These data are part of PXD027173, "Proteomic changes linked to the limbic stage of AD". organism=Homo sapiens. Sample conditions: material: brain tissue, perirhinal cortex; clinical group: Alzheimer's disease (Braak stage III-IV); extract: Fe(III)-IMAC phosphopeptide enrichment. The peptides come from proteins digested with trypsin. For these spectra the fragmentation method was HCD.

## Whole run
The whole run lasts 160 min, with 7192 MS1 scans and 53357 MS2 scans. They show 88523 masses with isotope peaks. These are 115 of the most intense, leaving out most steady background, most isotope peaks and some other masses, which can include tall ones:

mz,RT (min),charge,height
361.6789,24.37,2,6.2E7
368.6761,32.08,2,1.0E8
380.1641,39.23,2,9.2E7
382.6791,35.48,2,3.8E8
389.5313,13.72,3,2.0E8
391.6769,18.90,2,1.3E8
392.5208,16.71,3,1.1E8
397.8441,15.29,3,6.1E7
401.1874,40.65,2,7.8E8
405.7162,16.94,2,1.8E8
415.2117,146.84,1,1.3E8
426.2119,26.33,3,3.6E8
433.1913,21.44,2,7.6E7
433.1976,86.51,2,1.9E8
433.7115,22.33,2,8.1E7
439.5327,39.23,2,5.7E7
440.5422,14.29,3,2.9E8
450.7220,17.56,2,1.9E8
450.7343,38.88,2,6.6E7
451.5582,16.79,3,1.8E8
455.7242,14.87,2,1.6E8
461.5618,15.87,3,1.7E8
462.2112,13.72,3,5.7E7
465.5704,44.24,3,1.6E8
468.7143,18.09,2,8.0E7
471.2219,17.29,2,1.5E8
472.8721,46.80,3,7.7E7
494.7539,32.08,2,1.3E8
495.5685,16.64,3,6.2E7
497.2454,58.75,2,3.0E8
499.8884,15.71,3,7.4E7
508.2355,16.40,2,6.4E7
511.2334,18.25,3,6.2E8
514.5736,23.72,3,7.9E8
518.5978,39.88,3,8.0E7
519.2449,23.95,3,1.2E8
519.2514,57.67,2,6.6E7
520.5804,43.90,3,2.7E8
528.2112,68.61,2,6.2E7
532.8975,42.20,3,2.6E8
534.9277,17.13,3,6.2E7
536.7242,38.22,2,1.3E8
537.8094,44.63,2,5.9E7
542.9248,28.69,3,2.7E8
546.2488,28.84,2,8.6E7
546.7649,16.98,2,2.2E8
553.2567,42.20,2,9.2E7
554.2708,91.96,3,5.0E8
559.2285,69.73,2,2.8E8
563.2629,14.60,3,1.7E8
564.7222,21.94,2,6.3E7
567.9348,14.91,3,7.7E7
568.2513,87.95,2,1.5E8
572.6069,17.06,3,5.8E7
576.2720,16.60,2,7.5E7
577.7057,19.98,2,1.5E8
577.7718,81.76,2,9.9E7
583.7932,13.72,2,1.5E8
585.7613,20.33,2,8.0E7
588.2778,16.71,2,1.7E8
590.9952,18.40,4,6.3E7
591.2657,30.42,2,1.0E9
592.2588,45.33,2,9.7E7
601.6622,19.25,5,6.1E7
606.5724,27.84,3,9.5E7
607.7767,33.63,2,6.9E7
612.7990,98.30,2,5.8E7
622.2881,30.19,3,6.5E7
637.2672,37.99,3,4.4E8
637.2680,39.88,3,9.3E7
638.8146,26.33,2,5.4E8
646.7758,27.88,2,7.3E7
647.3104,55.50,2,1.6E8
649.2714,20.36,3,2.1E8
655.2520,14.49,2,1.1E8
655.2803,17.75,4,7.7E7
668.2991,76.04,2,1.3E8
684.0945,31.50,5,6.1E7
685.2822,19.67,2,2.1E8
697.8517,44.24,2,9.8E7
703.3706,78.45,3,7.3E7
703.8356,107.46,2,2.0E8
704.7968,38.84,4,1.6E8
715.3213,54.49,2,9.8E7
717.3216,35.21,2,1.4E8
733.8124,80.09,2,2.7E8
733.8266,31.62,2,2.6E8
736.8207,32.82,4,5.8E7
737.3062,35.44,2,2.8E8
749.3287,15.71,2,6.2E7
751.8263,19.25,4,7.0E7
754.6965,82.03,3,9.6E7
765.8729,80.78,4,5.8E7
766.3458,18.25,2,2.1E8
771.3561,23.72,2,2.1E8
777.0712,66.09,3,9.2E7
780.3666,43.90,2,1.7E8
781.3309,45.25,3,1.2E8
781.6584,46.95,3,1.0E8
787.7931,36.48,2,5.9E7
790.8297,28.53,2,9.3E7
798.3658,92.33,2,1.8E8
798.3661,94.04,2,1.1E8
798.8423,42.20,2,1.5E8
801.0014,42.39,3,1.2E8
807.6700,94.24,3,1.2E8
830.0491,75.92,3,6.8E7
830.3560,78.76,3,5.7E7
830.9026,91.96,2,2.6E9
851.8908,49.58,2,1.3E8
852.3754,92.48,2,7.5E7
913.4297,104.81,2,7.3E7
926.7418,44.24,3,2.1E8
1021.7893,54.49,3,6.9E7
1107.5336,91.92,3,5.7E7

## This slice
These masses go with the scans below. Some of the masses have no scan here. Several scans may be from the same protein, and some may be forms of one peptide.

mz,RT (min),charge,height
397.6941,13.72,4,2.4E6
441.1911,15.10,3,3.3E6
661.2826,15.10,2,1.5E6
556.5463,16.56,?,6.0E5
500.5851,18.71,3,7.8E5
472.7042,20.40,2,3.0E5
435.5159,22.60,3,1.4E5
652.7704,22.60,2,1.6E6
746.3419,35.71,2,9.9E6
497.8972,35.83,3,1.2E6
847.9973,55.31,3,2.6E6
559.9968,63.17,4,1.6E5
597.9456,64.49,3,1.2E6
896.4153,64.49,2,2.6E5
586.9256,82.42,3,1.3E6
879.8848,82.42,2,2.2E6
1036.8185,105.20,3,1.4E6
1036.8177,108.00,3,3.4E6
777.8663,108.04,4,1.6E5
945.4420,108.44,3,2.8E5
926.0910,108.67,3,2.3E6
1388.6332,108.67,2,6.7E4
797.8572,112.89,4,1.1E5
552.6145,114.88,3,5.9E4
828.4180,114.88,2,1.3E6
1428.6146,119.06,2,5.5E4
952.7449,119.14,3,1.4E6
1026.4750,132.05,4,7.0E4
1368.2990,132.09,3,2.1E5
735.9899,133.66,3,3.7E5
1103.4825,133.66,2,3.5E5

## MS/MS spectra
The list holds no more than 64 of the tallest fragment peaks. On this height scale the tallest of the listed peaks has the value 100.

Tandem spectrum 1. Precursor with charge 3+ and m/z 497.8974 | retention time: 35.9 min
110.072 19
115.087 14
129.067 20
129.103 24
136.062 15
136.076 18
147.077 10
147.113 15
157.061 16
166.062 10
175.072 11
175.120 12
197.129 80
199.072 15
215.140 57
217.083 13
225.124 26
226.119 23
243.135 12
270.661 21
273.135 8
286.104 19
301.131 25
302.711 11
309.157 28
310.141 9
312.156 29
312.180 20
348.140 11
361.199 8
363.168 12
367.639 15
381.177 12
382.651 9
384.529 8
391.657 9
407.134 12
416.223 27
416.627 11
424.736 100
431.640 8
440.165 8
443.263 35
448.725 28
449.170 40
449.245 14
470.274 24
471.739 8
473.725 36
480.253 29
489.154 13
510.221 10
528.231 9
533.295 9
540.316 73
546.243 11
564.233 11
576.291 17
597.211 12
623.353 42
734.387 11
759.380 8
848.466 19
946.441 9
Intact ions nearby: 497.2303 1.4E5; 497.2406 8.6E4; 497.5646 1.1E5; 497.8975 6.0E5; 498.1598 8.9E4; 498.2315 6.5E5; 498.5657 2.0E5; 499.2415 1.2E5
Sequence: ELSSEPQT(ph)PPAQK, probability 99%
From: Microtubule-associated protein 1A (MAP1A, P78559)
Peaks accounted for: 129.103 = y1-H2O, 147.077 = SS-CO internal, 147.113 = y1, 157.061 = SS-H2O internal, 175.072 = SS internal, 199.072 = SE-H2O internal, 215.140 = a2, 217.083 = SE internal, 225.124 = b2-H2O, 226.119 = PQ internal, 243.135 = b2, 270.661 = y5++, 312.156 = b3-H2O, 312.180 = y6-H3PO4++, 407.134 = PQT(ph) internal, 424.736 = y8-H3PO4++, 443.263 = y4, 473.725 = y8++, 528.231 = b5-H2O, 540.316 = y5, 546.243 = b5, 576.291 = y11-H3PO4++, 623.353 = y6-H3PO4, 848.466 = y8-H3PO4, 946.441 = y8

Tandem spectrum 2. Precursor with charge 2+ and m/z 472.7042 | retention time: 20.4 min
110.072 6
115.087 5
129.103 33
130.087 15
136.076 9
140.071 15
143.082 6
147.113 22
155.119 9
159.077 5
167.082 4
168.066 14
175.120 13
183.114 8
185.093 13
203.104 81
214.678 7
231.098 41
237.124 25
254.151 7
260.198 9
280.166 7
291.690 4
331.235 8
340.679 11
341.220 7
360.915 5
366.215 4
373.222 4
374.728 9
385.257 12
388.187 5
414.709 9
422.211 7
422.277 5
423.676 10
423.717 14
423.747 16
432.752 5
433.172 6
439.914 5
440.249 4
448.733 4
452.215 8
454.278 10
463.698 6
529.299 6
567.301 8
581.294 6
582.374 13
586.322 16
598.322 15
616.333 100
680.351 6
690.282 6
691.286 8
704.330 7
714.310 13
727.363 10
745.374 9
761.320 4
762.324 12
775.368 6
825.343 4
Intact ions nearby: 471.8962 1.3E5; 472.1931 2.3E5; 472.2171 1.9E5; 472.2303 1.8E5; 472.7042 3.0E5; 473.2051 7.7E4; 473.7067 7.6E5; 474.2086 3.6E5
Sequence: TESS(ph)EALK, probability 90%; else TES(ph)SEALK, probability 5%
From: Microtubule-associated protein 1A (MAP1A, P78559)
Fragments explained for the leading candidate: 129.103 = y1-H2O, 130.087 = y1-NH3, 147.113 = y1, 203.104 = a2, 231.098 = b2, 260.198 = y2, 331.235 = y3, 423.717 = parent-H3PO4++, 463.698 = parent-H2O++, 529.299 = y5-H3PO4, 616.333 = y6-H3PO4, 714.310 = y6, 745.374 = y7-H3PO4, 825.343 = y7-H2O

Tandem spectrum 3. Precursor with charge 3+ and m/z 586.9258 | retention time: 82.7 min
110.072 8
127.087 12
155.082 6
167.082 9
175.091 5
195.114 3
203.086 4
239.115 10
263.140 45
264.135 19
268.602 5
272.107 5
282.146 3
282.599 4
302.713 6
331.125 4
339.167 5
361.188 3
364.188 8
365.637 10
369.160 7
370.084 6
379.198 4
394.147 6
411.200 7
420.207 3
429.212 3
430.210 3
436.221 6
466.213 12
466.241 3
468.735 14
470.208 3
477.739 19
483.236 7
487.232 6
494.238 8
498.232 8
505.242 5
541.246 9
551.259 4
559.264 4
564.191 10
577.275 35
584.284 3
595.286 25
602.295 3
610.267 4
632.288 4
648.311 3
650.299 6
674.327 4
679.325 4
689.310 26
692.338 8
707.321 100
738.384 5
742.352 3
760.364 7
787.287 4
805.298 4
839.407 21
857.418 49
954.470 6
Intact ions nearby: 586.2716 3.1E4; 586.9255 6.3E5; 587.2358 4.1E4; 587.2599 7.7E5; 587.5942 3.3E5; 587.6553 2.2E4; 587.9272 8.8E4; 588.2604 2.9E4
Sequence: MAS(ph)PPPSGPPSATHTPF, probability 99%
From: Microtubule-associated protein 1A (MAP1A, P78559)
Peaks accounted for: 110.072 = H immonium, 127.087 = GP-CO internal, 155.082 = GP internal, 175.091 = a2, 195.114 = PP internal, 203.086 = b2, 239.115 = TH internal, 263.140 = y2, 264.135 = PPS-H2O internal, 272.107 = b3-H3PO4, 282.146 = PPS internal, 339.167 = PPSG internal, 364.188 = y3, 369.160 = b4-H3PO4, 370.084 = b3, 379.198 = PPPS internal, 411.200 = ATHT internal, 420.207 = y8-H2O++, 429.212 = y8++, 436.221 = PPPSG internal, 466.213 = b5-H3PO4, 468.735 = y9-H2O++, 477.739 = y9++, 483.236 = y4-H2O, 494.238 = PSATH internal, 564.191 = b5, 584.284 = y5-H2O, 595.286 = PSATHT internal, 602.295 = y5, 650.299 = b7-H3PO4, 707.321 = b8-H3PO4, 742.352 = y7-H2O, 760.364 = y7, 787.287 = b8-H2O, 805.298 = b8, 839.407 = y8-H2O, 857.418 = y8, 954.470 = y9

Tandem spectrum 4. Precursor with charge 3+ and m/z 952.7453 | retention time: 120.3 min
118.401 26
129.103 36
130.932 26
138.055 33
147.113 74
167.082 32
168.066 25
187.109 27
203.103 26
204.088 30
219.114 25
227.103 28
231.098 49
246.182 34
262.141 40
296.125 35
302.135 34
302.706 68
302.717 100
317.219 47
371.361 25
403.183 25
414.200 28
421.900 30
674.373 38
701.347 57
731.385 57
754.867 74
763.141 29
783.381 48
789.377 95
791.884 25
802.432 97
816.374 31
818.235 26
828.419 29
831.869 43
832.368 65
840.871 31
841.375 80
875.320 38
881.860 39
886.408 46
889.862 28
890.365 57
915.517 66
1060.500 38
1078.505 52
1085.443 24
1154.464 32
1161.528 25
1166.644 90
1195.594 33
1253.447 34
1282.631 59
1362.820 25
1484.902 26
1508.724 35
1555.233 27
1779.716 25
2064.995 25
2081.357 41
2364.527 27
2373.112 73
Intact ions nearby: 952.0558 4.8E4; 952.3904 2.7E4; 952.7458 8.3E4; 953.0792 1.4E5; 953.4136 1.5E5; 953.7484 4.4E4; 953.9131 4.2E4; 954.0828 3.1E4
Sequence: TEATQGLDYVPSAGTIS(ph)PTSS(ph)LEEDK, probability 70%; else TEATQGLDYVPSAGTIS(ph)PTS(ph)SLEEDK, probability 15%
From: Microtubule-associated protein 1A (MAP1A, P78559)
Fragments explained for the leading candidate: 129.103 = y1-H2O, 147.113 = y1, 203.103 = a2, 231.098 = b2, 262.141 = y2, 302.135 = b3, 403.183 = b4, 414.200 = QGLD internal, 701.347 = b7, 816.374 = b8, 840.871 = y16-H3PO4++, 889.862 = y16++, 890.365 = y16++ isotope, 1060.500 = b10-H2O, 1078.505 = b10, 1085.443 = y9, 1154.464 = y10-H3PO4

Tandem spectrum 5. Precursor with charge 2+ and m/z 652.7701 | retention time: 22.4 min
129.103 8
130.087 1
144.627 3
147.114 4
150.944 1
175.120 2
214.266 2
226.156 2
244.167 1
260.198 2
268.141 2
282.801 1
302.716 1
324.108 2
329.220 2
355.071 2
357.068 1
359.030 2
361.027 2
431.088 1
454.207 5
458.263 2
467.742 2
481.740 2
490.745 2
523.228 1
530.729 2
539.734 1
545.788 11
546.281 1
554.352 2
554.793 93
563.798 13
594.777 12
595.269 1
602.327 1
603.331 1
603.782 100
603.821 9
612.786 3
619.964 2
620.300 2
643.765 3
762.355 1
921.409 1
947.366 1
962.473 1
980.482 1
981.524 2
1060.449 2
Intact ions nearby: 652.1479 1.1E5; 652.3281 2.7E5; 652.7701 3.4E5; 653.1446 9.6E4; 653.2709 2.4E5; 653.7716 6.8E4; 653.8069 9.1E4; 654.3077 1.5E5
Sequence: (pyro)-QRADS(ph)KES(ph)LK, probability 99%
From: Microtubule-associated protein 1A (MAP1A, P78559)
Peaks accounted for: 129.103 = y1-H2O, 130.087 = y1-NH3, 147.114 = y1, 260.198 = y2, 268.141 = b2, 329.220 = y3-H3PO4, 454.207 = b4, 458.263 = y4-H3PO4, 523.228 = b5-H3PO4, 530.729 = b9-H3PO4++, 603.782 = parent-H3PO4++, 643.765 = parent-H2O++, 947.366 = b8-H3PO4, 1060.449 = b9-H3PO4

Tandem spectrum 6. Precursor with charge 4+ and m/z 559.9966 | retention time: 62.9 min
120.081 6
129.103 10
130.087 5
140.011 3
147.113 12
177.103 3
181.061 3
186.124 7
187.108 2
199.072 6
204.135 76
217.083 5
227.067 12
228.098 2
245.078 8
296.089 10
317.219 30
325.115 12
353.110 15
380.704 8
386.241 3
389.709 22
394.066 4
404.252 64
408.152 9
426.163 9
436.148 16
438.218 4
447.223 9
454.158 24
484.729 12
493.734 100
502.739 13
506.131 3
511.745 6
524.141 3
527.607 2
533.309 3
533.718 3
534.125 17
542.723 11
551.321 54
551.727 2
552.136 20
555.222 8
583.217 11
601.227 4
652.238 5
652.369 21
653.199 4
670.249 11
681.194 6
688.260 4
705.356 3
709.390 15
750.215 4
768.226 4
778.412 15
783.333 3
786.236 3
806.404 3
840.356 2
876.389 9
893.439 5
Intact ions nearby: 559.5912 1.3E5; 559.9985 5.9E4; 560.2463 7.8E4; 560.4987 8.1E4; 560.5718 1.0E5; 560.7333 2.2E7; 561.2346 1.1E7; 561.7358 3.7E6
Sequence: GFKS(ph)PPC(cam)EDFSVTGESEKR, probability 35%; else GFKSPPC(cam)EDFS(ph)VTGESEKR, probability 20%
From: Microtubule-associated protein 1A (MAP1A, P78559), if the peptide is right
Fragments explained for the leading candidate: 120.081 = F immonium, 177.103 = a2, 705.356 = y6, 806.404 = y7

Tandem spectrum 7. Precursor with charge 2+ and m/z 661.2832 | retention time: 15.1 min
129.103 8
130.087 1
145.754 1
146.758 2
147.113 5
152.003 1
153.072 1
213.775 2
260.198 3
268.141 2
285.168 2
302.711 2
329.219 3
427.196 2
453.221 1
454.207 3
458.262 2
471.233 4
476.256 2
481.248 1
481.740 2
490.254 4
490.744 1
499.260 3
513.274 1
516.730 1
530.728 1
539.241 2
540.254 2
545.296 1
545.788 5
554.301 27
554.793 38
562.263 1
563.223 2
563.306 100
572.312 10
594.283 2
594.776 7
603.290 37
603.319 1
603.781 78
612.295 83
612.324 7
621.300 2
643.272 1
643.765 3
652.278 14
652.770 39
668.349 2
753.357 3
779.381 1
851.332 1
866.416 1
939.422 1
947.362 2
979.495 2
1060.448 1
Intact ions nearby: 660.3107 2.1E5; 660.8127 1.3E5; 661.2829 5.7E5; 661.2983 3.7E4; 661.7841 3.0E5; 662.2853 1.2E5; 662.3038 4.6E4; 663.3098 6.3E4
Compared with scan 5, the neutral mass is about 17.03 Da heavier. Shared peaks include that scan's y1 and y2. Shifted by that mass: scan 5's b2 to 285.168, b4 to 471.233.
Sequence: QRADS(ph)KES(ph)LK, probability 99%
From: Microtubule-associated protein 1A (MAP1A, P78559)
Peaks accounted for: 129.103 = y1-H2O, 130.087 = y1-NH3, 147.113 = y1, 260.198 = y2, 268.141 = b2-NH3, 285.168 = b2, 329.219 = y3-H3PO4, 427.196 = y3, 453.221 = b4-H2O, 454.207 = b4-NH3, 458.262 = y4-H3PO4, 471.233 = b4, 539.241 = b9-H3PO4++, 540.254 = b5-H3PO4, 612.295 = parent-H3PO4++, 652.278 = parent-H2O++, 652.770 = parent-NH3++, 668.349 = b6-H3PO4, 753.357 = y6-H3PO4, 851.332 = y6, 939.422 = y8-H3PO4

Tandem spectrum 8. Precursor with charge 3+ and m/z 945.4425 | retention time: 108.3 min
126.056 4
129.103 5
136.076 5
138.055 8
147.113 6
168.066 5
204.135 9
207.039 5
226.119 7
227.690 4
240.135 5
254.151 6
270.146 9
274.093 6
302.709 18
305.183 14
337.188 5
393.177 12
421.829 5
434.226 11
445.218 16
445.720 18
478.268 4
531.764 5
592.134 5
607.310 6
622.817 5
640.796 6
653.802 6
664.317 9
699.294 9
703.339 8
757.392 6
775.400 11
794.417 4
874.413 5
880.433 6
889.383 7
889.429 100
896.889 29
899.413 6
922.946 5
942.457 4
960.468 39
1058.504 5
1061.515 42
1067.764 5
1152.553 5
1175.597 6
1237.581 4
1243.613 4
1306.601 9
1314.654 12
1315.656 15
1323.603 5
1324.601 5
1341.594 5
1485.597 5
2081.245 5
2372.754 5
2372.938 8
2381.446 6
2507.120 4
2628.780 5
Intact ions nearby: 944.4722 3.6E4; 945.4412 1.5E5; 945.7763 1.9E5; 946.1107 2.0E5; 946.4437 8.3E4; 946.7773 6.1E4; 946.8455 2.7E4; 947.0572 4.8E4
Sequence: LSSFATSVAEDQSVAS(ph)LTAPQTEETGK, probability 90%
From: Microtubule-associated protein 1A (MAP1A, P78559)
Peaks accounted for: 129.103 = y1-H2O, 147.113 = y1, 204.135 = y2, 226.119 = PQ internal, 270.146 = b3-H2O, 305.183 = y3, 393.177 = SSFA internal, 434.226 = y4, 445.218 = y8++, 445.720 = y8++ isotope, 607.310 = b6, 664.317 = y6, 775.400 = b8-H2O, 889.429 = y8, 942.457 = y9-H2O, 960.468 = y9, 1061.515 = y10, 1243.613 = y12-H3PO4, 1314.654 = y13-H3PO4, 1315.656 = y13-H3PO4 isotope, 1323.603 = b13, 1324.601 = b13 isotope, 1341.594 = y12

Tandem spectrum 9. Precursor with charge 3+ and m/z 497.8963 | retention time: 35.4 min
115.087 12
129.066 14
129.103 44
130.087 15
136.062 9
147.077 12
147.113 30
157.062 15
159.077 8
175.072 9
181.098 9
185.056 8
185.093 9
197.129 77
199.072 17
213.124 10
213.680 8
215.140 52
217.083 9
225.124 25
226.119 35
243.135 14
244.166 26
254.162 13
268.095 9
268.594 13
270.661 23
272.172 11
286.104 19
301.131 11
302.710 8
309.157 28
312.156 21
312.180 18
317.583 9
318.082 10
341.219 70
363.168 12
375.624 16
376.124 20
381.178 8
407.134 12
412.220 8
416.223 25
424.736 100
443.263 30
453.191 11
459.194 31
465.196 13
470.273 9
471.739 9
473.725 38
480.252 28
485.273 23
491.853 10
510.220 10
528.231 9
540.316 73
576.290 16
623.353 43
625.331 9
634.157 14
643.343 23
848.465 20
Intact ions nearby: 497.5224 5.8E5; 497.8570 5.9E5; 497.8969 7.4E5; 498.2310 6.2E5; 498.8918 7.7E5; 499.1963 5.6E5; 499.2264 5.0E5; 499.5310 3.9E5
Same precursor as scan 1. Recurring here: that scan's b2, y1, y4, y5, y5++ and y8++.
Sequence: ELSSEPQT(ph)PPAQK, probability 99%
From: Microtubule-associated protein 1A (MAP1A, P78559)
Peaks accounted for: 129.103 = y1-H2O, 130.087 = y1-NH3, 147.113 = y1, 215.140 = a2, 225.124 = b2-H2O, 243.135 = b2, 270.661 = y5++, 312.156 = b3-H2O, 312.180 = y6-H3PO4++, 407.134 = PQT(ph) internal, 424.736 = y8-H3PO4++, 443.263 = y4, 473.725 = y8++, 528.231 = b5-H2O, 540.316 = y5, 576.290 = y11-H3PO4++, 623.353 = y6-H3PO4, 848.465 = y8-H3PO4

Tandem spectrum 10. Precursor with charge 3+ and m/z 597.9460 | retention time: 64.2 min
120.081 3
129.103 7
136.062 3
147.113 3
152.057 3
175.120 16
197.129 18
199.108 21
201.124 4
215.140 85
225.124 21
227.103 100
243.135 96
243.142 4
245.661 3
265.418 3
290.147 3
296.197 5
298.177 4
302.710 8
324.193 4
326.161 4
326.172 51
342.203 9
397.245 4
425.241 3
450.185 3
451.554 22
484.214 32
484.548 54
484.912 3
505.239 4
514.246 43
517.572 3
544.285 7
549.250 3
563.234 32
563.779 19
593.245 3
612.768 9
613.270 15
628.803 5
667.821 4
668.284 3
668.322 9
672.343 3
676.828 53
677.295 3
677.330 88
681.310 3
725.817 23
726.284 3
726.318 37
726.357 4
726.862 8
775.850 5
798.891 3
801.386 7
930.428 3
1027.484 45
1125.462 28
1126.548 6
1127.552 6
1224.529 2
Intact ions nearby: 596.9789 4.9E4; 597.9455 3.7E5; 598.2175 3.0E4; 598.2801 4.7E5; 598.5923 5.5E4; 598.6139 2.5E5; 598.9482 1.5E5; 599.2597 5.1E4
Sequence: ELVPEVPEEQGS(ph)KDR, probability 99%
From: Microtubule-associated protein 1A (MAP1A, P78559)
Peaks accounted for: 175.120 = y1, 197.129 = VP internal, 199.108 = PE-CO internal, 215.140 = a2, 225.124 = b2-H2O, 227.103 = PE internal, 243.135 = b2, 290.147 = y2, 324.193 = b3-H2O, 326.172 = VPE internal, 342.203 = b3, 425.241 = VPEV internal, 450.185 = y7++, 484.214 = y12+++, 484.548 = y12+++ isotope, 514.246 = y9-H3PO4++, 544.285 = y5-H3PO4, 563.234 = y9++, 563.779 = y10-H3PO4++, 612.768 = y10++, 668.284 = y11-H2O++, 672.343 = y6-H3PO4, 676.828 = y12-H3PO4++, 677.295 = y11++, 677.330 = y12-H3PO4++ isotope, 681.310 = PEVPEE internal, 725.817 = y12++, 726.318 = y12++ isotope, 726.357 = y13-H3PO4++, 801.386 = y7-H3PO4, 930.428 = y8-H3PO4, 1027.484 = y9-H3PO4, 1125.462 = y9, 1126.548 = y10-H3PO4, 1127.552 = y10-H3PO4 isotope, 1224.529 = y10

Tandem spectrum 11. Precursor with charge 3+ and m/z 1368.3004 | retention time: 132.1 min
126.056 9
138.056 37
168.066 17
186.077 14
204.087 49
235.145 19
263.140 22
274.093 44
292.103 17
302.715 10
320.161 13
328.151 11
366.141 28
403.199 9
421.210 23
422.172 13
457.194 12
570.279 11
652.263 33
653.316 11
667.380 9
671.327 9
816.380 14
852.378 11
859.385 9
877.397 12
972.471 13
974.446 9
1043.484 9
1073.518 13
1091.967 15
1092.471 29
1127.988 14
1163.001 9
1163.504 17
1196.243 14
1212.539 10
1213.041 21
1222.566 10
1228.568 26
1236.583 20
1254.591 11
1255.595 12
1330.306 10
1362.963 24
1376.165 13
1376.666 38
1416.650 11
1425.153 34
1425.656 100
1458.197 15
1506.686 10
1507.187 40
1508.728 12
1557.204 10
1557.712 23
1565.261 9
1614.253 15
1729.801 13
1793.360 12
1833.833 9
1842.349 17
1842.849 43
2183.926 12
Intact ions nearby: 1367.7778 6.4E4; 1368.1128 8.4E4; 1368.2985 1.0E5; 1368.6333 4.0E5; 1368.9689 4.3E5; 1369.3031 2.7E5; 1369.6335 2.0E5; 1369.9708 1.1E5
Sequence: VYGTPETELTYPTNIVAAPLAEEEHVSS(ph)ATSITEC(cam)DK, probability 40%; else VYGTPETELTYPTNIVAAPLAEEEHVS(ph)SATSITEC(cam)DK, probability 35%; else VYGTPETELTYPTNIVAAPLAEEEHVSSAT(ph)SITEC(cam)DK, probability 15%
From: Microtubule-associated protein 1A (MAP1A, P78559)
Fragments explained for the leading candidate: 235.145 = a2, 263.140 = b2, 320.161 = b3, 328.151 = TPE internal, 403.199 = b4-H2O, 421.210 = b4, 422.172 = y3, 457.194 = PETE internal, 570.279 = PETEL internal, 652.263 = y5, 671.327 = PETELT internal, 852.378 = y7, 859.385 = b8-H2O, 877.397 = b8, 972.471 = b9-H2O, 1073.518 = b10-H2O, 1091.967 = y19++, 1092.471 = y19++ isotope, 1163.001 = y21++, 1163.504 = y21++ isotope, 1212.539 = y22++, 1213.041 = y22++ isotope, 1236.583 = b11-H2O, 1254.591 = b11, 1255.595 = b11 isotope, 1376.165 = y26-H3PO4++, 1376.666 = y26-H3PO4++ isotope, 1416.650 = y13-H3PO4, 1425.153 = y26++, 1425.656 = y26++ isotope, 1506.686 = y27++, 1557.204 = y28++, 1557.712 = y28++ isotope

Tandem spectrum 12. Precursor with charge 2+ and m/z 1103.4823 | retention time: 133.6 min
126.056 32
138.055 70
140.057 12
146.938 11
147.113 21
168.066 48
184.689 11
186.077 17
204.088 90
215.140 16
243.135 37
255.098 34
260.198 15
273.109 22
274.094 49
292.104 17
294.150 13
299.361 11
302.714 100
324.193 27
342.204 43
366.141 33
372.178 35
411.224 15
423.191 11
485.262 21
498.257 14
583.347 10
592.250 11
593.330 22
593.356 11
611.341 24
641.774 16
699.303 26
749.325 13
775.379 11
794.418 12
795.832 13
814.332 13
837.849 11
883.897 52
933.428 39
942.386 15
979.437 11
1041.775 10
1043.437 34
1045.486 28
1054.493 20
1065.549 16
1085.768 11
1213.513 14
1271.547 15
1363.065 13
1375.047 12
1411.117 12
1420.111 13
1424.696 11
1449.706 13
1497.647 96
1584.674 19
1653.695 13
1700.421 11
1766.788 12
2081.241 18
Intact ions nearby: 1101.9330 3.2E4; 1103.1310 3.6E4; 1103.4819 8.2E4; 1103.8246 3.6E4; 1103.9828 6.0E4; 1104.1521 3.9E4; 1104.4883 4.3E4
Sequence: ELVLS(ph)SPEDLTQDFEEM(ox)K, probability 95%; else ELVLSS(ph)PEDLTQDFEEM(ox)K, probability 5%
From: Microtubule-associated protein 1A (MAP1A, P78559)
Fragments explained for the leading candidate: 147.113 = y1, 215.140 = a2, 243.135 = b2, 294.150 = y2, 324.193 = b3-H2O, 342.204 = b3, 423.191 = y3, 611.341 = b6-H3PO4, 699.303 = y5, 749.325 = y12++, 814.332 = y6, 883.897 = y15-H3PO4++, 933.428 = y16-H3PO4++, 942.386 = y7, 979.437 = y8-CH4SO, 1043.437 = y8, 1054.493 = parent-H3PO4++, 1065.549 = b10-H3PO4, 1271.547 = y10, 1497.647 = y12, 1584.674 = y13, 1653.695 = y14-H3PO4, 1766.788 = y15-H3PO4

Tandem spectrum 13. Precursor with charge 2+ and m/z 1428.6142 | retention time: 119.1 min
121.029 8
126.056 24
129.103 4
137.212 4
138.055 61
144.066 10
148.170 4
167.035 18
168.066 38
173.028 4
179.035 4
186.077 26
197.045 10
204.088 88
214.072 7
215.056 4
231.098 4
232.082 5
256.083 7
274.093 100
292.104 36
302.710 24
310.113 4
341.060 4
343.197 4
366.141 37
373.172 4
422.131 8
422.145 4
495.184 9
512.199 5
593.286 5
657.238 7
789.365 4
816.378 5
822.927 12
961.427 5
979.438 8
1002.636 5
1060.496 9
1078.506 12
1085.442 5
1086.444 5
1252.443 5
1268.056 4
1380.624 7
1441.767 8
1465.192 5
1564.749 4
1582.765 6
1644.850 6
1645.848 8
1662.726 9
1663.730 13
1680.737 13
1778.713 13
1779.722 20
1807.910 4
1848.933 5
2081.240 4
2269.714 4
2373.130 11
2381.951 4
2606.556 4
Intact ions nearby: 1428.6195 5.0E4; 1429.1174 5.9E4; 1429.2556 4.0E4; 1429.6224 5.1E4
Sequence: TEATQGLDYVPSAGTIS(ph)PTSS(ph)LEEDK, probability 60%; else TEATQGLDYVPSAGTIS(ph)PTS(ph)SLEEDK, probability 25%
From: Microtubule-associated protein 1A (MAP1A, P78559)
Fragments explained for the leading candidate: 129.103 = y1-H2O, 231.098 = b2, 373.172 = y3-H2O, 789.365 = y7-H3PO4, 816.378 = b8, 961.427 = b9-H2O, 979.438 = b9, 1060.496 = b10-H2O, 1078.506 = b10, 1085.442 = y9, 1086.444 = y9 isotope, 1252.443 = y10, 1680.737 = y16-H3PO4, 1778.713 = y16, 1779.722 = y16 isotope

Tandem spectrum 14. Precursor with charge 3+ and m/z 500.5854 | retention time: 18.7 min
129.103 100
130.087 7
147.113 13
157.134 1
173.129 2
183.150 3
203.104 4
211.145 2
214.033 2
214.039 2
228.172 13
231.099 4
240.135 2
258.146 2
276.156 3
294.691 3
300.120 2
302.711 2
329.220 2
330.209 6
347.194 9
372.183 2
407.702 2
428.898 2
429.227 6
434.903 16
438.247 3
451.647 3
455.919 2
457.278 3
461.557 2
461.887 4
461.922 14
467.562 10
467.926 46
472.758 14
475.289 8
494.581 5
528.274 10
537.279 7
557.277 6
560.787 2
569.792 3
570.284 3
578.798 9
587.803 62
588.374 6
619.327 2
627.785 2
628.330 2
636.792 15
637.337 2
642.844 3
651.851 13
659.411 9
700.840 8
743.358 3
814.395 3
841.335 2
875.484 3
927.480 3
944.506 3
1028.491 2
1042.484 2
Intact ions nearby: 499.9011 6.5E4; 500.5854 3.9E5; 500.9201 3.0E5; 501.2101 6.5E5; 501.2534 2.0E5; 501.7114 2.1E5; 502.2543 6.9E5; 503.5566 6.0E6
Sequence: VKTES(ph)SEALKAEK, probability 98%
From: Microtubule-associated protein 1A (MAP1A, P78559)
Peaks accounted for: 129.103 = y1-H2O, 130.087 = y1-NH3, 147.113 = y1, 203.104 = TE-CO internal, 211.145 = b2-NH3, 228.172 = b2, 231.099 = TE internal, 258.146 = y2-H2O, 276.156 = y2, 294.691 = y5++, 329.220 = b3, 330.209 = y6++, 347.194 = y3, 372.183 = b7-H3PO4++, 407.702 = b8-H3PO4++, 438.247 = y8++, 457.278 = y4-H2O, 467.562 = y12+++, 467.926 = parent-H3PO4+++, 472.758 = y9-H3PO4++, 475.289 = y4, 494.581 = parent-H2O+++, 537.279 = y10-H3PO4++, 587.803 = y11-H3PO4++, 588.374 = y5, 627.785 = y11-H2O++, 628.330 = b12-H3PO4++, 636.792 = y11++, 651.851 = y12-H3PO4++, 659.411 = y6, 700.840 = y12++, 743.358 = b7-H3PO4, 814.395 = b8-H3PO4, 841.335 = b7, 875.484 = y8, 927.480 = b9-H3PO4, 944.506 = y9-H3PO4, 1042.484 = y9

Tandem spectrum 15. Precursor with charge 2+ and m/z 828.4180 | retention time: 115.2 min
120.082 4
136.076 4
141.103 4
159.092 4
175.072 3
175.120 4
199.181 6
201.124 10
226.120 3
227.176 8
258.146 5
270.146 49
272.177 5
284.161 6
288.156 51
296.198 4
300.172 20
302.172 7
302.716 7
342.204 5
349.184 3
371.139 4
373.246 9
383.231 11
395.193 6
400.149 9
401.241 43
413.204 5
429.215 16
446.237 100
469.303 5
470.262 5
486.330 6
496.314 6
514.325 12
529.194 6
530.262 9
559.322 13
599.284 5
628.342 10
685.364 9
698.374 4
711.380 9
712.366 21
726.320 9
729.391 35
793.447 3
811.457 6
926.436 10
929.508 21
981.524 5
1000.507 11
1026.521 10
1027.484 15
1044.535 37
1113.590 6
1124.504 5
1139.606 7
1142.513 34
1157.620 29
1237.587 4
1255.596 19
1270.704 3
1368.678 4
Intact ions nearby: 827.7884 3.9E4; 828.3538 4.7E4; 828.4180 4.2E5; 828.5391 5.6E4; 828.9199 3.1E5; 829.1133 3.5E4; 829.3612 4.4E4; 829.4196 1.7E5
Sequence: SSLLLDTVTS(ph)IPSSR, probability 99%
From: Microtubule-associated protein 1A (MAP1A, P78559)
Peaks accounted for: 175.072 = b2, 175.120 = y1, 199.181 = LL-CO internal, 201.124 = SL internal, 227.176 = LL internal, 270.146 = b3-H2O, 284.161 = TVT-H2O internal, 288.156 = b3, 302.172 = TVT internal, 342.204 = LLD internal, 349.184 = y3, 373.246 = a4, 383.231 = b4-H2O, 401.241 = b4, 429.215 = y4-NH3, 446.237 = y4, 486.330 = a5, 496.314 = b5-H2O, 514.325 = b5, 559.322 = y5, 628.342 = y6-H3PO4, 726.320 = y6, 729.391 = y7-H3PO4, 811.457 = b8-H2O, 926.436 = y8, 929.508 = y9-H3PO4, 1027.484 = y9, 1044.535 = y10-H3PO4, 1124.504 = y10-H2O, 1142.513 = y10, 1157.620 = y11-H3PO4, 1237.587 = y11-H2O, 1255.596 = y11, 1270.704 = y12-H3PO4, 1368.678 = y12

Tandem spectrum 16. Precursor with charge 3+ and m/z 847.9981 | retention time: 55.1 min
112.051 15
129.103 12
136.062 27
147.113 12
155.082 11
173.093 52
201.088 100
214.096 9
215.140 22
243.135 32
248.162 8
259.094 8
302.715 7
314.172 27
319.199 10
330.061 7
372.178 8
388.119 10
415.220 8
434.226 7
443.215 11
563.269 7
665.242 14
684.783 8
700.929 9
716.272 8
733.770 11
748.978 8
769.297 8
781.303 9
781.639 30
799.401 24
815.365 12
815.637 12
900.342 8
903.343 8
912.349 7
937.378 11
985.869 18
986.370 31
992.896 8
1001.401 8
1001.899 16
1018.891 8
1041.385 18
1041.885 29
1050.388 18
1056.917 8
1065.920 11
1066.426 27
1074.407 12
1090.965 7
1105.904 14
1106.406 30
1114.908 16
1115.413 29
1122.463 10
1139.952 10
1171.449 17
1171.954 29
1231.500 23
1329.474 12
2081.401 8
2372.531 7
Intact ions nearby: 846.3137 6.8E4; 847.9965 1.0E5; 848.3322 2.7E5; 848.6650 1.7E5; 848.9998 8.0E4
Sequence: AELEEM(ox)EEVHPS(ph)DEEEEDATK, probability 99%
From: Microtubule-associated protein 1A (MAP1A, P78559)
Peaks accounted for: 129.103 = y1-H2O, 147.113 = y1, 173.093 = a2, 201.088 = b2, 215.140 = EL-CO internal, 243.135 = EL internal, 248.162 = y2, 259.094 = EE internal, 314.172 = b3, 319.199 = y3, 372.178 = ELE internal, 415.220 = a4, 434.226 = y4, 443.215 = b4, 563.269 = y5, 665.242 = y11++, 684.783 = y12-H3PO4++, 733.770 = y12++, 781.303 = y19+++, 903.343 = y15-H2O++, 912.349 = y15++, 985.869 = y16++, 986.370 = y16++ isotope, 1001.401 = y17-H3PO4++, 1001.899 = y17-H3PO4++ isotope, 1041.385 = y17-H2O++, 1041.885 = y17-NH3++, 1050.388 = y17++, 1065.920 = y18-H3PO4++, 1066.426 = y18-H3PO4++ isotope, 1105.904 = y18-H2O++, 1106.406 = y18-NH3++, 1114.908 = y18++, 1115.413 = y18++ isotope, 1122.463 = y19-H3PO4++, 1171.449 = y19++, 1171.954 = y19++ isotope, 1231.500 = y11-H3PO4, 1329.474 = y11

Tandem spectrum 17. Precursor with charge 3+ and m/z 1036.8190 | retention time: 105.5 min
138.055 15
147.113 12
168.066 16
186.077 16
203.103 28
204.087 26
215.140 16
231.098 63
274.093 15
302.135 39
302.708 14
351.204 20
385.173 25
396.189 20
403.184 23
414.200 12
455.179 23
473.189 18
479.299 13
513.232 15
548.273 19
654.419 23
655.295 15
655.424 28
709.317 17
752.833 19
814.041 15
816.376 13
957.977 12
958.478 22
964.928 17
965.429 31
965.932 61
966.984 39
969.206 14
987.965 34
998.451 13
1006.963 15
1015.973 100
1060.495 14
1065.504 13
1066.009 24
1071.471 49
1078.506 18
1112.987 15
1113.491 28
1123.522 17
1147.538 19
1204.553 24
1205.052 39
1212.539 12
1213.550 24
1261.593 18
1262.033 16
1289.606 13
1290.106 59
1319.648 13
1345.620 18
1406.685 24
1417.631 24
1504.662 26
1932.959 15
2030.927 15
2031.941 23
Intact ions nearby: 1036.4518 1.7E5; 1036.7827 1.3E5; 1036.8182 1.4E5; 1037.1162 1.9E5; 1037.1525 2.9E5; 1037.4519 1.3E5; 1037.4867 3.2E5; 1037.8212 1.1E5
Sequence: TEATQGLDYVPSAGTISPTSS(ph)LEEDKGFK, probability 45%; else TEATQGLDYVPSAGTISPTS(ph)SLEEDKGFK, probability 35%; else TEATQGLDYVPSAGTISPT(ph)SSLEEDKGFK, probability 10%
From: Microtubule-associated protein 1A (MAP1A, P78559)
Fragments explained for the leading candidate: 147.113 = y1, 203.103 = a2, 215.140 = TI internal, 231.098 = b2, 302.135 = b3, 351.204 = y3, 385.173 = b4-H2O, 403.184 = b4, 414.200 = QGLD internal, 479.299 = y4, 513.232 = b5-H2O, 709.317 = y12++, 752.833 = y13++, 816.376 = b8, 966.984 = y19-H3PO4++, 1006.963 = y19-H2O++, 1015.973 = y19++, 1060.495 = b10-H2O, 1065.504 = y20++, 1066.009 = y20++ isotope, 1078.506 = b10, 1204.553 = y22++, 1205.052 = y22++ isotope, 1289.606 = y24++, 1319.648 = y12-H3PO4, 1406.685 = y13-H3PO4, 1417.631 = y12, 1504.662 = y13, 1932.959 = y19-H3PO4, 2030.927 = y19, 2031.941 = y19 isotope

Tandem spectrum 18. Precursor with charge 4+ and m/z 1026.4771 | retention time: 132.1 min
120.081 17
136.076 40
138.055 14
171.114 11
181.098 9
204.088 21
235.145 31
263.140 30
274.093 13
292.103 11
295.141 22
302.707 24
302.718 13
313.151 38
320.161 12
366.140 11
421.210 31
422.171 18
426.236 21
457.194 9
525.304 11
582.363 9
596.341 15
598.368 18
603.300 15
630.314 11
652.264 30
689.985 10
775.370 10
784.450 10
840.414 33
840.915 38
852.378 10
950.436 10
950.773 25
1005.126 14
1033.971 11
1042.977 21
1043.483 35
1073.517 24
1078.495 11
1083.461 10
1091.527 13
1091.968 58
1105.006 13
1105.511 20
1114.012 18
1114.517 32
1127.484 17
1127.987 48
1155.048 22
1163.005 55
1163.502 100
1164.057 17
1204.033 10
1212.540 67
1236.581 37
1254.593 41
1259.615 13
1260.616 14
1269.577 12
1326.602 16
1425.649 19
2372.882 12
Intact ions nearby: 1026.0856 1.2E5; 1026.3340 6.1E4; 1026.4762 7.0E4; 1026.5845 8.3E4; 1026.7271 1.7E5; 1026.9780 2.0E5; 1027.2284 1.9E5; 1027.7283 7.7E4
Sequence: VYGTPETELTYPTNIVAAPLAEEEHVS(ph)SATSITEC(cam)DK, probability 45%; else VYGTPETELTYPTNIVAAPLAEEEHVSS(ph)ATSITEC(cam)DK, probability 35%; else VYGTPETELTYPTNIVAAPLAEEEHVSSAT(ph)SITEC(cam)DK, probability 5%
From: Microtubule-associated protein 1A (MAP1A, P78559)
Fragments explained for the leading candidate: 136.076 = Y immonium, 171.114 = VA internal, 235.145 = a2, 263.140 = b2, 295.141 = PTN-H2O internal, 313.151 = PTN internal, 320.161 = b3, 421.210 = b4, 422.171 = y3, 426.236 = PTNI internal, 457.194 = PETE internal, 525.304 = PTNIV internal, 596.341 = PTNIVA internal, 652.264 = y5, 852.378 = y7, 950.436 = y26+++, 950.773 = y26+++ isotope, 1042.977 = y19-H3PO4++, 1043.483 = y19-H3PO4++ isotope, 1073.517 = b10-H2O, 1078.495 = y20-H3PO4++, 1083.461 = y19-NH3++, 1091.527 = b10, 1091.968 = y19++, 1114.012 = y21-H3PO4++, 1114.517 = y21-H3PO4++ isotope, 1127.484 = y20++, 1163.005 = y21++, 1163.502 = y21++ isotope, 1204.033 = y22-NH3++, 1212.540 = y22++, 1236.581 = b11-H2O, 1254.593 = b11

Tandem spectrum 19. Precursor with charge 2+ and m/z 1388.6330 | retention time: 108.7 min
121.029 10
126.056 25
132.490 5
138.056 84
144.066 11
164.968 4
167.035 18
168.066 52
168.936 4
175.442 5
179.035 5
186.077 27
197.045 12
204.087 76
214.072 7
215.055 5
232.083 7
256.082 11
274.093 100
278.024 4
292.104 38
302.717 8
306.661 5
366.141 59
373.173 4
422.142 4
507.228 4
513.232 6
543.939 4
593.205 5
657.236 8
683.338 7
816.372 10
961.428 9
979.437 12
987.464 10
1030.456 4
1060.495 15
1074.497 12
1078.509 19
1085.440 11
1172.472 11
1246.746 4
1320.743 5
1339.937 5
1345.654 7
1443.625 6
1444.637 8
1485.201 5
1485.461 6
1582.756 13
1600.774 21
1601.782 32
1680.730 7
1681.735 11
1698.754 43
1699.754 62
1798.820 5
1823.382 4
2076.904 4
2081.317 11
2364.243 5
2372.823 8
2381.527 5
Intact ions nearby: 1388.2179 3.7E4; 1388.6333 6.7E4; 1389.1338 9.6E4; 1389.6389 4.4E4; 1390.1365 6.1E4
Sequence: TEATQGLDYVPSAGTISPTSS(ph)LEEDK, probability 35%; else TEATQGLDYVPSAGTISPTS(ph)SLEEDK, probability 15%; else TEATQGLDYVPSAGTISPT(ph)SSLEEDK, probability 5%
From: Microtubule-associated protein 1A (MAP1A, P78559), if the peptide is right
Fragments explained for the leading candidate: 373.173 = y3-H2O, 513.232 = b5-H2O, 683.338 = b7-H2O, 816.372 = b8, 961.428 = b9-H2O, 979.437 = b9, 987.464 = y9-H3PO4, 1060.495 = b10-H2O, 1074.497 = y10-H3PO4, 1078.509 = b10, 1085.440 = y9, 1172.472 = y10, 1345.654 = y13-H3PO4, 1443.625 = y13, 1444.637 = y13 isotope, 1600.774 = y16-H3PO4, 1601.782 = y16-H3PO4 isotope, 1680.730 = y16-H2O, 1681.735 = y16-NH3, 1698.754 = y16, 1699.754 = y16 isotope

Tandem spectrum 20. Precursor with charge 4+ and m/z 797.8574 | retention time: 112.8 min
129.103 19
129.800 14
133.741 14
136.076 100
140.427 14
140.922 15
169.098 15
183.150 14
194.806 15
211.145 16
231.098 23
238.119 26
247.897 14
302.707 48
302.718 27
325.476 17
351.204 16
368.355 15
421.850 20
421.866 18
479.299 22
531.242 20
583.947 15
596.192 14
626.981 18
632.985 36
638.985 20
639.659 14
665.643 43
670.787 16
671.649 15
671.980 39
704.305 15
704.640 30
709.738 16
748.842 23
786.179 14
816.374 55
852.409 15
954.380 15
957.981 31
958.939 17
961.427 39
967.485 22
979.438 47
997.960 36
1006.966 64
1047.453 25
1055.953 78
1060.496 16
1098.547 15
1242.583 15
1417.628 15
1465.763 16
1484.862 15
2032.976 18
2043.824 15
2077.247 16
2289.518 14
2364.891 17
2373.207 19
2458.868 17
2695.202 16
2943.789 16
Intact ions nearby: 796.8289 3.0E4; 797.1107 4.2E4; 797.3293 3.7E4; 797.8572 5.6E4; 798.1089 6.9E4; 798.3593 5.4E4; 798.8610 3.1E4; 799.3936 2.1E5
Sequence: TEATQGLDYVPSAGTIS(ph)PTS(ph)SLEEDKGFK, probability 25%; else TEATQGLDYVPSAGTIS(ph)PTSS(ph)LEEDKGFK, probability 25%; else TEATQGLDYVPSAGTIS(ph)PT(ph)SSLEEDKGFK, probability 10%
From: Microtubule-associated protein 1A (MAP1A, P78559), if the peptide is right
Fragments explained for the leading candidate: 129.103 = y1-H2O, 136.076 = Y immonium, 231.098 = b2, 351.204 = y3, 479.299 = y4, 531.242 = b5, 704.305 = y19+++, 704.640 = y19+++ isotope, 816.374 = b8, 852.409 = y7, 961.427 = b9-H2O, 979.438 = b9, 1006.966 = y19-H3PO4++, 1055.953 = y19++, 1060.496 = b10-H2O, 1417.628 = y12

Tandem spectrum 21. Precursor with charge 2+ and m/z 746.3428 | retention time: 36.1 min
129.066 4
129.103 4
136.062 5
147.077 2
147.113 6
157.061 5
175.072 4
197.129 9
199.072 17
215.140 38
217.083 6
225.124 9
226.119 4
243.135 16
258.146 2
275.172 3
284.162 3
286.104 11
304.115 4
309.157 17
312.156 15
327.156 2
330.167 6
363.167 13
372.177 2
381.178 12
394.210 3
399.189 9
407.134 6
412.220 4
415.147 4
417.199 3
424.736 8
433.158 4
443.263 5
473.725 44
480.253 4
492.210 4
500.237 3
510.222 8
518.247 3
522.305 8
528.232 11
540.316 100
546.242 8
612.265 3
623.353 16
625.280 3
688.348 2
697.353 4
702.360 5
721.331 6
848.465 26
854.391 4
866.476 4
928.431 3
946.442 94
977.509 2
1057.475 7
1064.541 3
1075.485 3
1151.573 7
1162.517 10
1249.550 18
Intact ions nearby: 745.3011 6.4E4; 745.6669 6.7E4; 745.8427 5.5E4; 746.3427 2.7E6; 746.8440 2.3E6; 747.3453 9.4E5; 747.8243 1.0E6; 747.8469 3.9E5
Same neutral mass as scan 1, at another charge and at about the same time. The peaks in common include scan 1's b2, b5, y1, y4, y5, y8 and y8++.
Sequence: ELSSEPQT(ph)PPAQK, probability 99%
From: Microtubule-associated protein 1A (MAP1A, P78559)
Peaks accounted for: 129.103 = y1-H2O, 147.077 = SS-CO internal, 147.113 = y1, 157.061 = SS-H2O internal, 175.072 = SS internal, 199.072 = SE-H2O internal, 215.140 = a2, 217.083 = SE internal, 225.124 = b2-H2O, 226.119 = PQ internal, 243.135 = b2, 258.146 = y2-NH3, 275.172 = y2, 286.104 = SSE-H2O internal, 304.115 = SSE internal, 312.156 = b3-H2O, 330.167 = b3, 394.210 = PPAQ internal, 399.189 = b4-H2O, 407.134 = PQT(ph) internal, 417.199 = b4, 424.736 = y8-H3PO4++, 443.263 = y4, 473.725 = y8++, 518.247 = a5, 528.232 = b5-H2O, 540.316 = y5, 546.242 = b5, 623.353 = y6-H3PO4, 625.280 = y11++, 697.353 = parent-H3PO4++, 721.331 = y6, 848.465 = y8-H3PO4, 854.391 = b8-H3PO4, 928.431 = y8-H2O, 946.442 = y8, 977.509 = y9-H3PO4, 1057.475 = y9-H2O, 1064.541 = y10-H3PO4, 1075.485 = y9, 1151.573 = y11-H3PO4, 1162.517 = y10, 1249.550 = y11

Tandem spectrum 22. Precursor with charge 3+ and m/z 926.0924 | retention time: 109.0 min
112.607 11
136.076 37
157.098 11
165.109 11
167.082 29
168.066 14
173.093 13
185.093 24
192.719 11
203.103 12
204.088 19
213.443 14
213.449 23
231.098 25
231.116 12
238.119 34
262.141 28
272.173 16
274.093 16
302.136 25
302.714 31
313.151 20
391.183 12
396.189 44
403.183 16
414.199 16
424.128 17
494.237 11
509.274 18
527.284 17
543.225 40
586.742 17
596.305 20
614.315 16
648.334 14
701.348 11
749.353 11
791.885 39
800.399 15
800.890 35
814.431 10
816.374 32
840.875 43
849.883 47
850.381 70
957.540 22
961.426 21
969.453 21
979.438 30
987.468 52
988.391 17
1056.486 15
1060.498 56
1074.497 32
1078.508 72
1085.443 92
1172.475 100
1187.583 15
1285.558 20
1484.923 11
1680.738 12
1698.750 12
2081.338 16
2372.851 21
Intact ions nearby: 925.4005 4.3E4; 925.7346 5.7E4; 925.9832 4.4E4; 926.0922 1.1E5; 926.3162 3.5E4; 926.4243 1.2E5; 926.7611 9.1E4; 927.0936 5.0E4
Sequence: TEATQGLDYVPSAGTISPTSS(ph)LEEDK, probability 65%; else TEATQGLDYVPSAGTISPTS(ph)SLEEDK, probability 20%; else TEATQGLDYVPSAGTISPT(ph)SSLEEDK, probability 15%
From: Microtubule-associated protein 1A (MAP1A, P78559)
Fragments explained for the leading candidate: 136.076 = Y immonium, 157.098 = PS-CO internal, 167.082 = PS-H2O internal, 173.093 = AT internal, 185.093 = PS internal, 203.103 = a2, 231.098 = b2, 262.141 = y2, 302.136 = b3, 313.151 = PSAG internal, 391.183 = y3, 403.183 = b4, 414.199 = QGLD internal, 494.237 = y9-H3PO4++, 527.284 = PSAGTI internal, 543.225 = y9++, 586.742 = y10++, 701.348 = b7, 800.890 = y16-H3PO4++, 816.374 = b8, 840.875 = y16-H2O++, 849.883 = y16++, 850.381 = y16++ isotope, 961.426 = b9-H2O, 979.438 = b9, 987.468 = y9-H3PO4, 988.391 = y8, 1060.498 = b10-H2O, 1074.497 = y10-H3PO4, 1078.508 = b10, 1085.443 = y9, 1172.475 = y10, 1187.583 = y11-H3PO4, 1285.558 = y11, 1680.738 = y16-H2O, 1698.750 = y16

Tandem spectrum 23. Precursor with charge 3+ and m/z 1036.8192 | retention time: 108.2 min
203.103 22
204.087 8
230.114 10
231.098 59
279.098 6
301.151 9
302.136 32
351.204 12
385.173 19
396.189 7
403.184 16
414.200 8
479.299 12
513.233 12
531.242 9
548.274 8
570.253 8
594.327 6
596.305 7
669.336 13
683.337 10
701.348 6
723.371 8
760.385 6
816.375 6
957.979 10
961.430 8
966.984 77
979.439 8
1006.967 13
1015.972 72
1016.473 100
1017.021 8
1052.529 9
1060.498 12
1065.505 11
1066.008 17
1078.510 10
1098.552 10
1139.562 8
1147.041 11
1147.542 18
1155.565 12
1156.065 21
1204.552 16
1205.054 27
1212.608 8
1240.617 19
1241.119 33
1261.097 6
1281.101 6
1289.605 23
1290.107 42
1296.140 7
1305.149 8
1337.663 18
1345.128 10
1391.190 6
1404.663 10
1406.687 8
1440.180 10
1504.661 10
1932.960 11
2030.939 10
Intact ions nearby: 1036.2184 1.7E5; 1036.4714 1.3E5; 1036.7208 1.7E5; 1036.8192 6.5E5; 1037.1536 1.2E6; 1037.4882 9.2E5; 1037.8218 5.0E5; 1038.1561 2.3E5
Sequence: TEATQGLDYVPSAGTIS(ph)PTSSLEEDKGFK, probability 99%
From: Microtubule-associated protein 1A (MAP1A, P78559)
Peaks accounted for: 203.103 = a2, 230.114 = TQ internal, 231.098 = b2, 279.098 = DY internal, 301.151 = ATQ internal, 302.136 = b3, 351.204 = y3, 385.173 = b4-H2O, 403.184 = b4, 414.200 = QGLD internal, 479.299 = y4, 513.233 = b5-H2O, 531.242 = b5, 570.253 = b6-H2O, 594.327 = y5, 669.336 = y12++, 683.337 = b7-H2O, 701.348 = b7, 723.371 = y6, 760.385 = y14-H3PO4++, 816.375 = b8, 961.430 = b9-H2O, 966.984 = y19-H3PO4++, 979.439 = b9, 1006.967 = y19-H2O++, 1015.972 = y19++, 1016.473 = y19++ isotope, 1052.529 = y9, 1060.498 = b10-H2O, 1065.505 = y20++, 1066.008 = y20++ isotope, 1078.510 = b10, 1139.562 = y10, 1147.041 = y21++, 1147.542 = y21++ isotope, 1155.565 = y22-H3PO4++, 1156.065 = y22-H3PO4++ isotope, 1204.552 = y22++, 1205.054 = y22++ isotope, 1240.617 = y11, 1261.097 = y23++, 1281.101 = y24-NH3++, 1289.605 = y24++, 1290.107 = y24++ isotope, 1337.663 = y12, 1345.128 = y25-NH3++, 1406.687 = y13-H3PO4, 1504.661 = y13, 1932.960 = y19-H3PO4, 2030.939 = y19

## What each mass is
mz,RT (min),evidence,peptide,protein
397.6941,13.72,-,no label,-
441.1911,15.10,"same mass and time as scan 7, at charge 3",QRADS(ph)KES(ph)LK,MAP1A
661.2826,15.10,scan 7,QRADS(ph)KES(ph)LK,MAP1A
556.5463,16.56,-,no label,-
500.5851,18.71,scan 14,VKTES(ph)SEALKAEK,MAP1A
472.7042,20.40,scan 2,TESS(ph)EALK (site uncertain),MAP1A
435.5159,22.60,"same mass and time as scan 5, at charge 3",(pyro)-QRADS(ph)KES(ph)LK,MAP1A
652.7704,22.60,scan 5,(pyro)-QRADS(ph)KES(ph)LK,MAP1A
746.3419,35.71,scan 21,ELSSEPQT(ph)PPAQK,MAP1A
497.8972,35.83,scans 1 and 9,ELSSEPQT(ph)PPAQK,MAP1A
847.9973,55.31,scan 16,AELEEM(ox)EEVHPS(ph)DEEEEDATK,MAP1A
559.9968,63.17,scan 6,GFKS(ph)PPC(cam)EDFSVTGESEKR (only a guess),"MAP1A, if the peptide is right"
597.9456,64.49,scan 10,ELVPEVPEEQGS(ph)KDR,MAP1A
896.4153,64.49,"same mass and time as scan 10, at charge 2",ELVPEVPEEQGS(ph)KDR,MAP1A
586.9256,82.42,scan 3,MAS(ph)PPPSGPPSATHTPF,MAP1A
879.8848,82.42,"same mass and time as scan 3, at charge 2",MAS(ph)PPPSGPPSATHTPF,MAP1A
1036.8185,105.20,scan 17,TEATQGLDYVPSAGTISPTSS(ph)LEEDKGFK (site uncertain),MAP1A
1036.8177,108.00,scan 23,TEATQGLDYVPSAGTIS(ph)PTSSLEEDKGFK,MAP1A
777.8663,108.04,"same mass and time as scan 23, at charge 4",TEATQGLDYVPSAGTIS(ph)PTSSLEEDKGFK,MAP1A
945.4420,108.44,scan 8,LSSFATSVAEDQSVAS(ph)LTAPQTEETGK,MAP1A
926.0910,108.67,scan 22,TEATQGLDYVPSAGTISPTSS(ph)LEEDK (site uncertain),MAP1A
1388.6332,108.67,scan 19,TEATQGLDYVPSAGTISPTSS(ph)LEEDK (only a guess),"MAP1A, if the peptide is right"
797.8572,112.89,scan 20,TEATQGLDYVPSAGTIS(ph)PTS(ph)SLEEDKGFK (only a guess),"MAP1A, if the peptide is right"
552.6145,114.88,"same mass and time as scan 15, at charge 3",SSLLLDTVTS(ph)IPSSR,MAP1A
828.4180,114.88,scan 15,SSLLLDTVTS(ph)IPSSR,MAP1A
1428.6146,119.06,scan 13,TEATQGLDYVPSAGTIS(ph)PTSS(ph)LEEDK (site uncertain),MAP1A
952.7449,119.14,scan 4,TEATQGLDYVPSAGTIS(ph)PTSS(ph)LEEDK (site uncertain),MAP1A
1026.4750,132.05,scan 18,VYGTPETELTYPTNIVAAPLAEEEHVS(ph)SATSITEC(cam)DK (site uncertain),MAP1A
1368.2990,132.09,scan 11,VYGTPETELTYPTNIVAAPLAEEEHVSS(ph)ATSITEC(cam)DK (site uncertain),MAP1A
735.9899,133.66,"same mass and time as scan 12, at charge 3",ELVLS(ph)SPEDLTQDFEEM(ox)K (site uncertain),MAP1A
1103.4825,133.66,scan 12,ELVLS(ph)SPEDLTQDFEEM(ox)K (site uncertain),MAP1A

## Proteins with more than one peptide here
- Scans 1, 2, 3, 4, 5, 7, 8, 9, 10, 11, 12, 13, 14, 15, 16, 17, 18, 21, 22 and 23: 13 peptides of Microtubule-associated protein 1A (MAP1A, P78559). These scans cover residues 315-324, 380-392, 497-509, 522-539, 594-608, 656-676, 801-908 and 994-1010 of its 2803 residues. Scans 6, 19 and 20 may belong here too.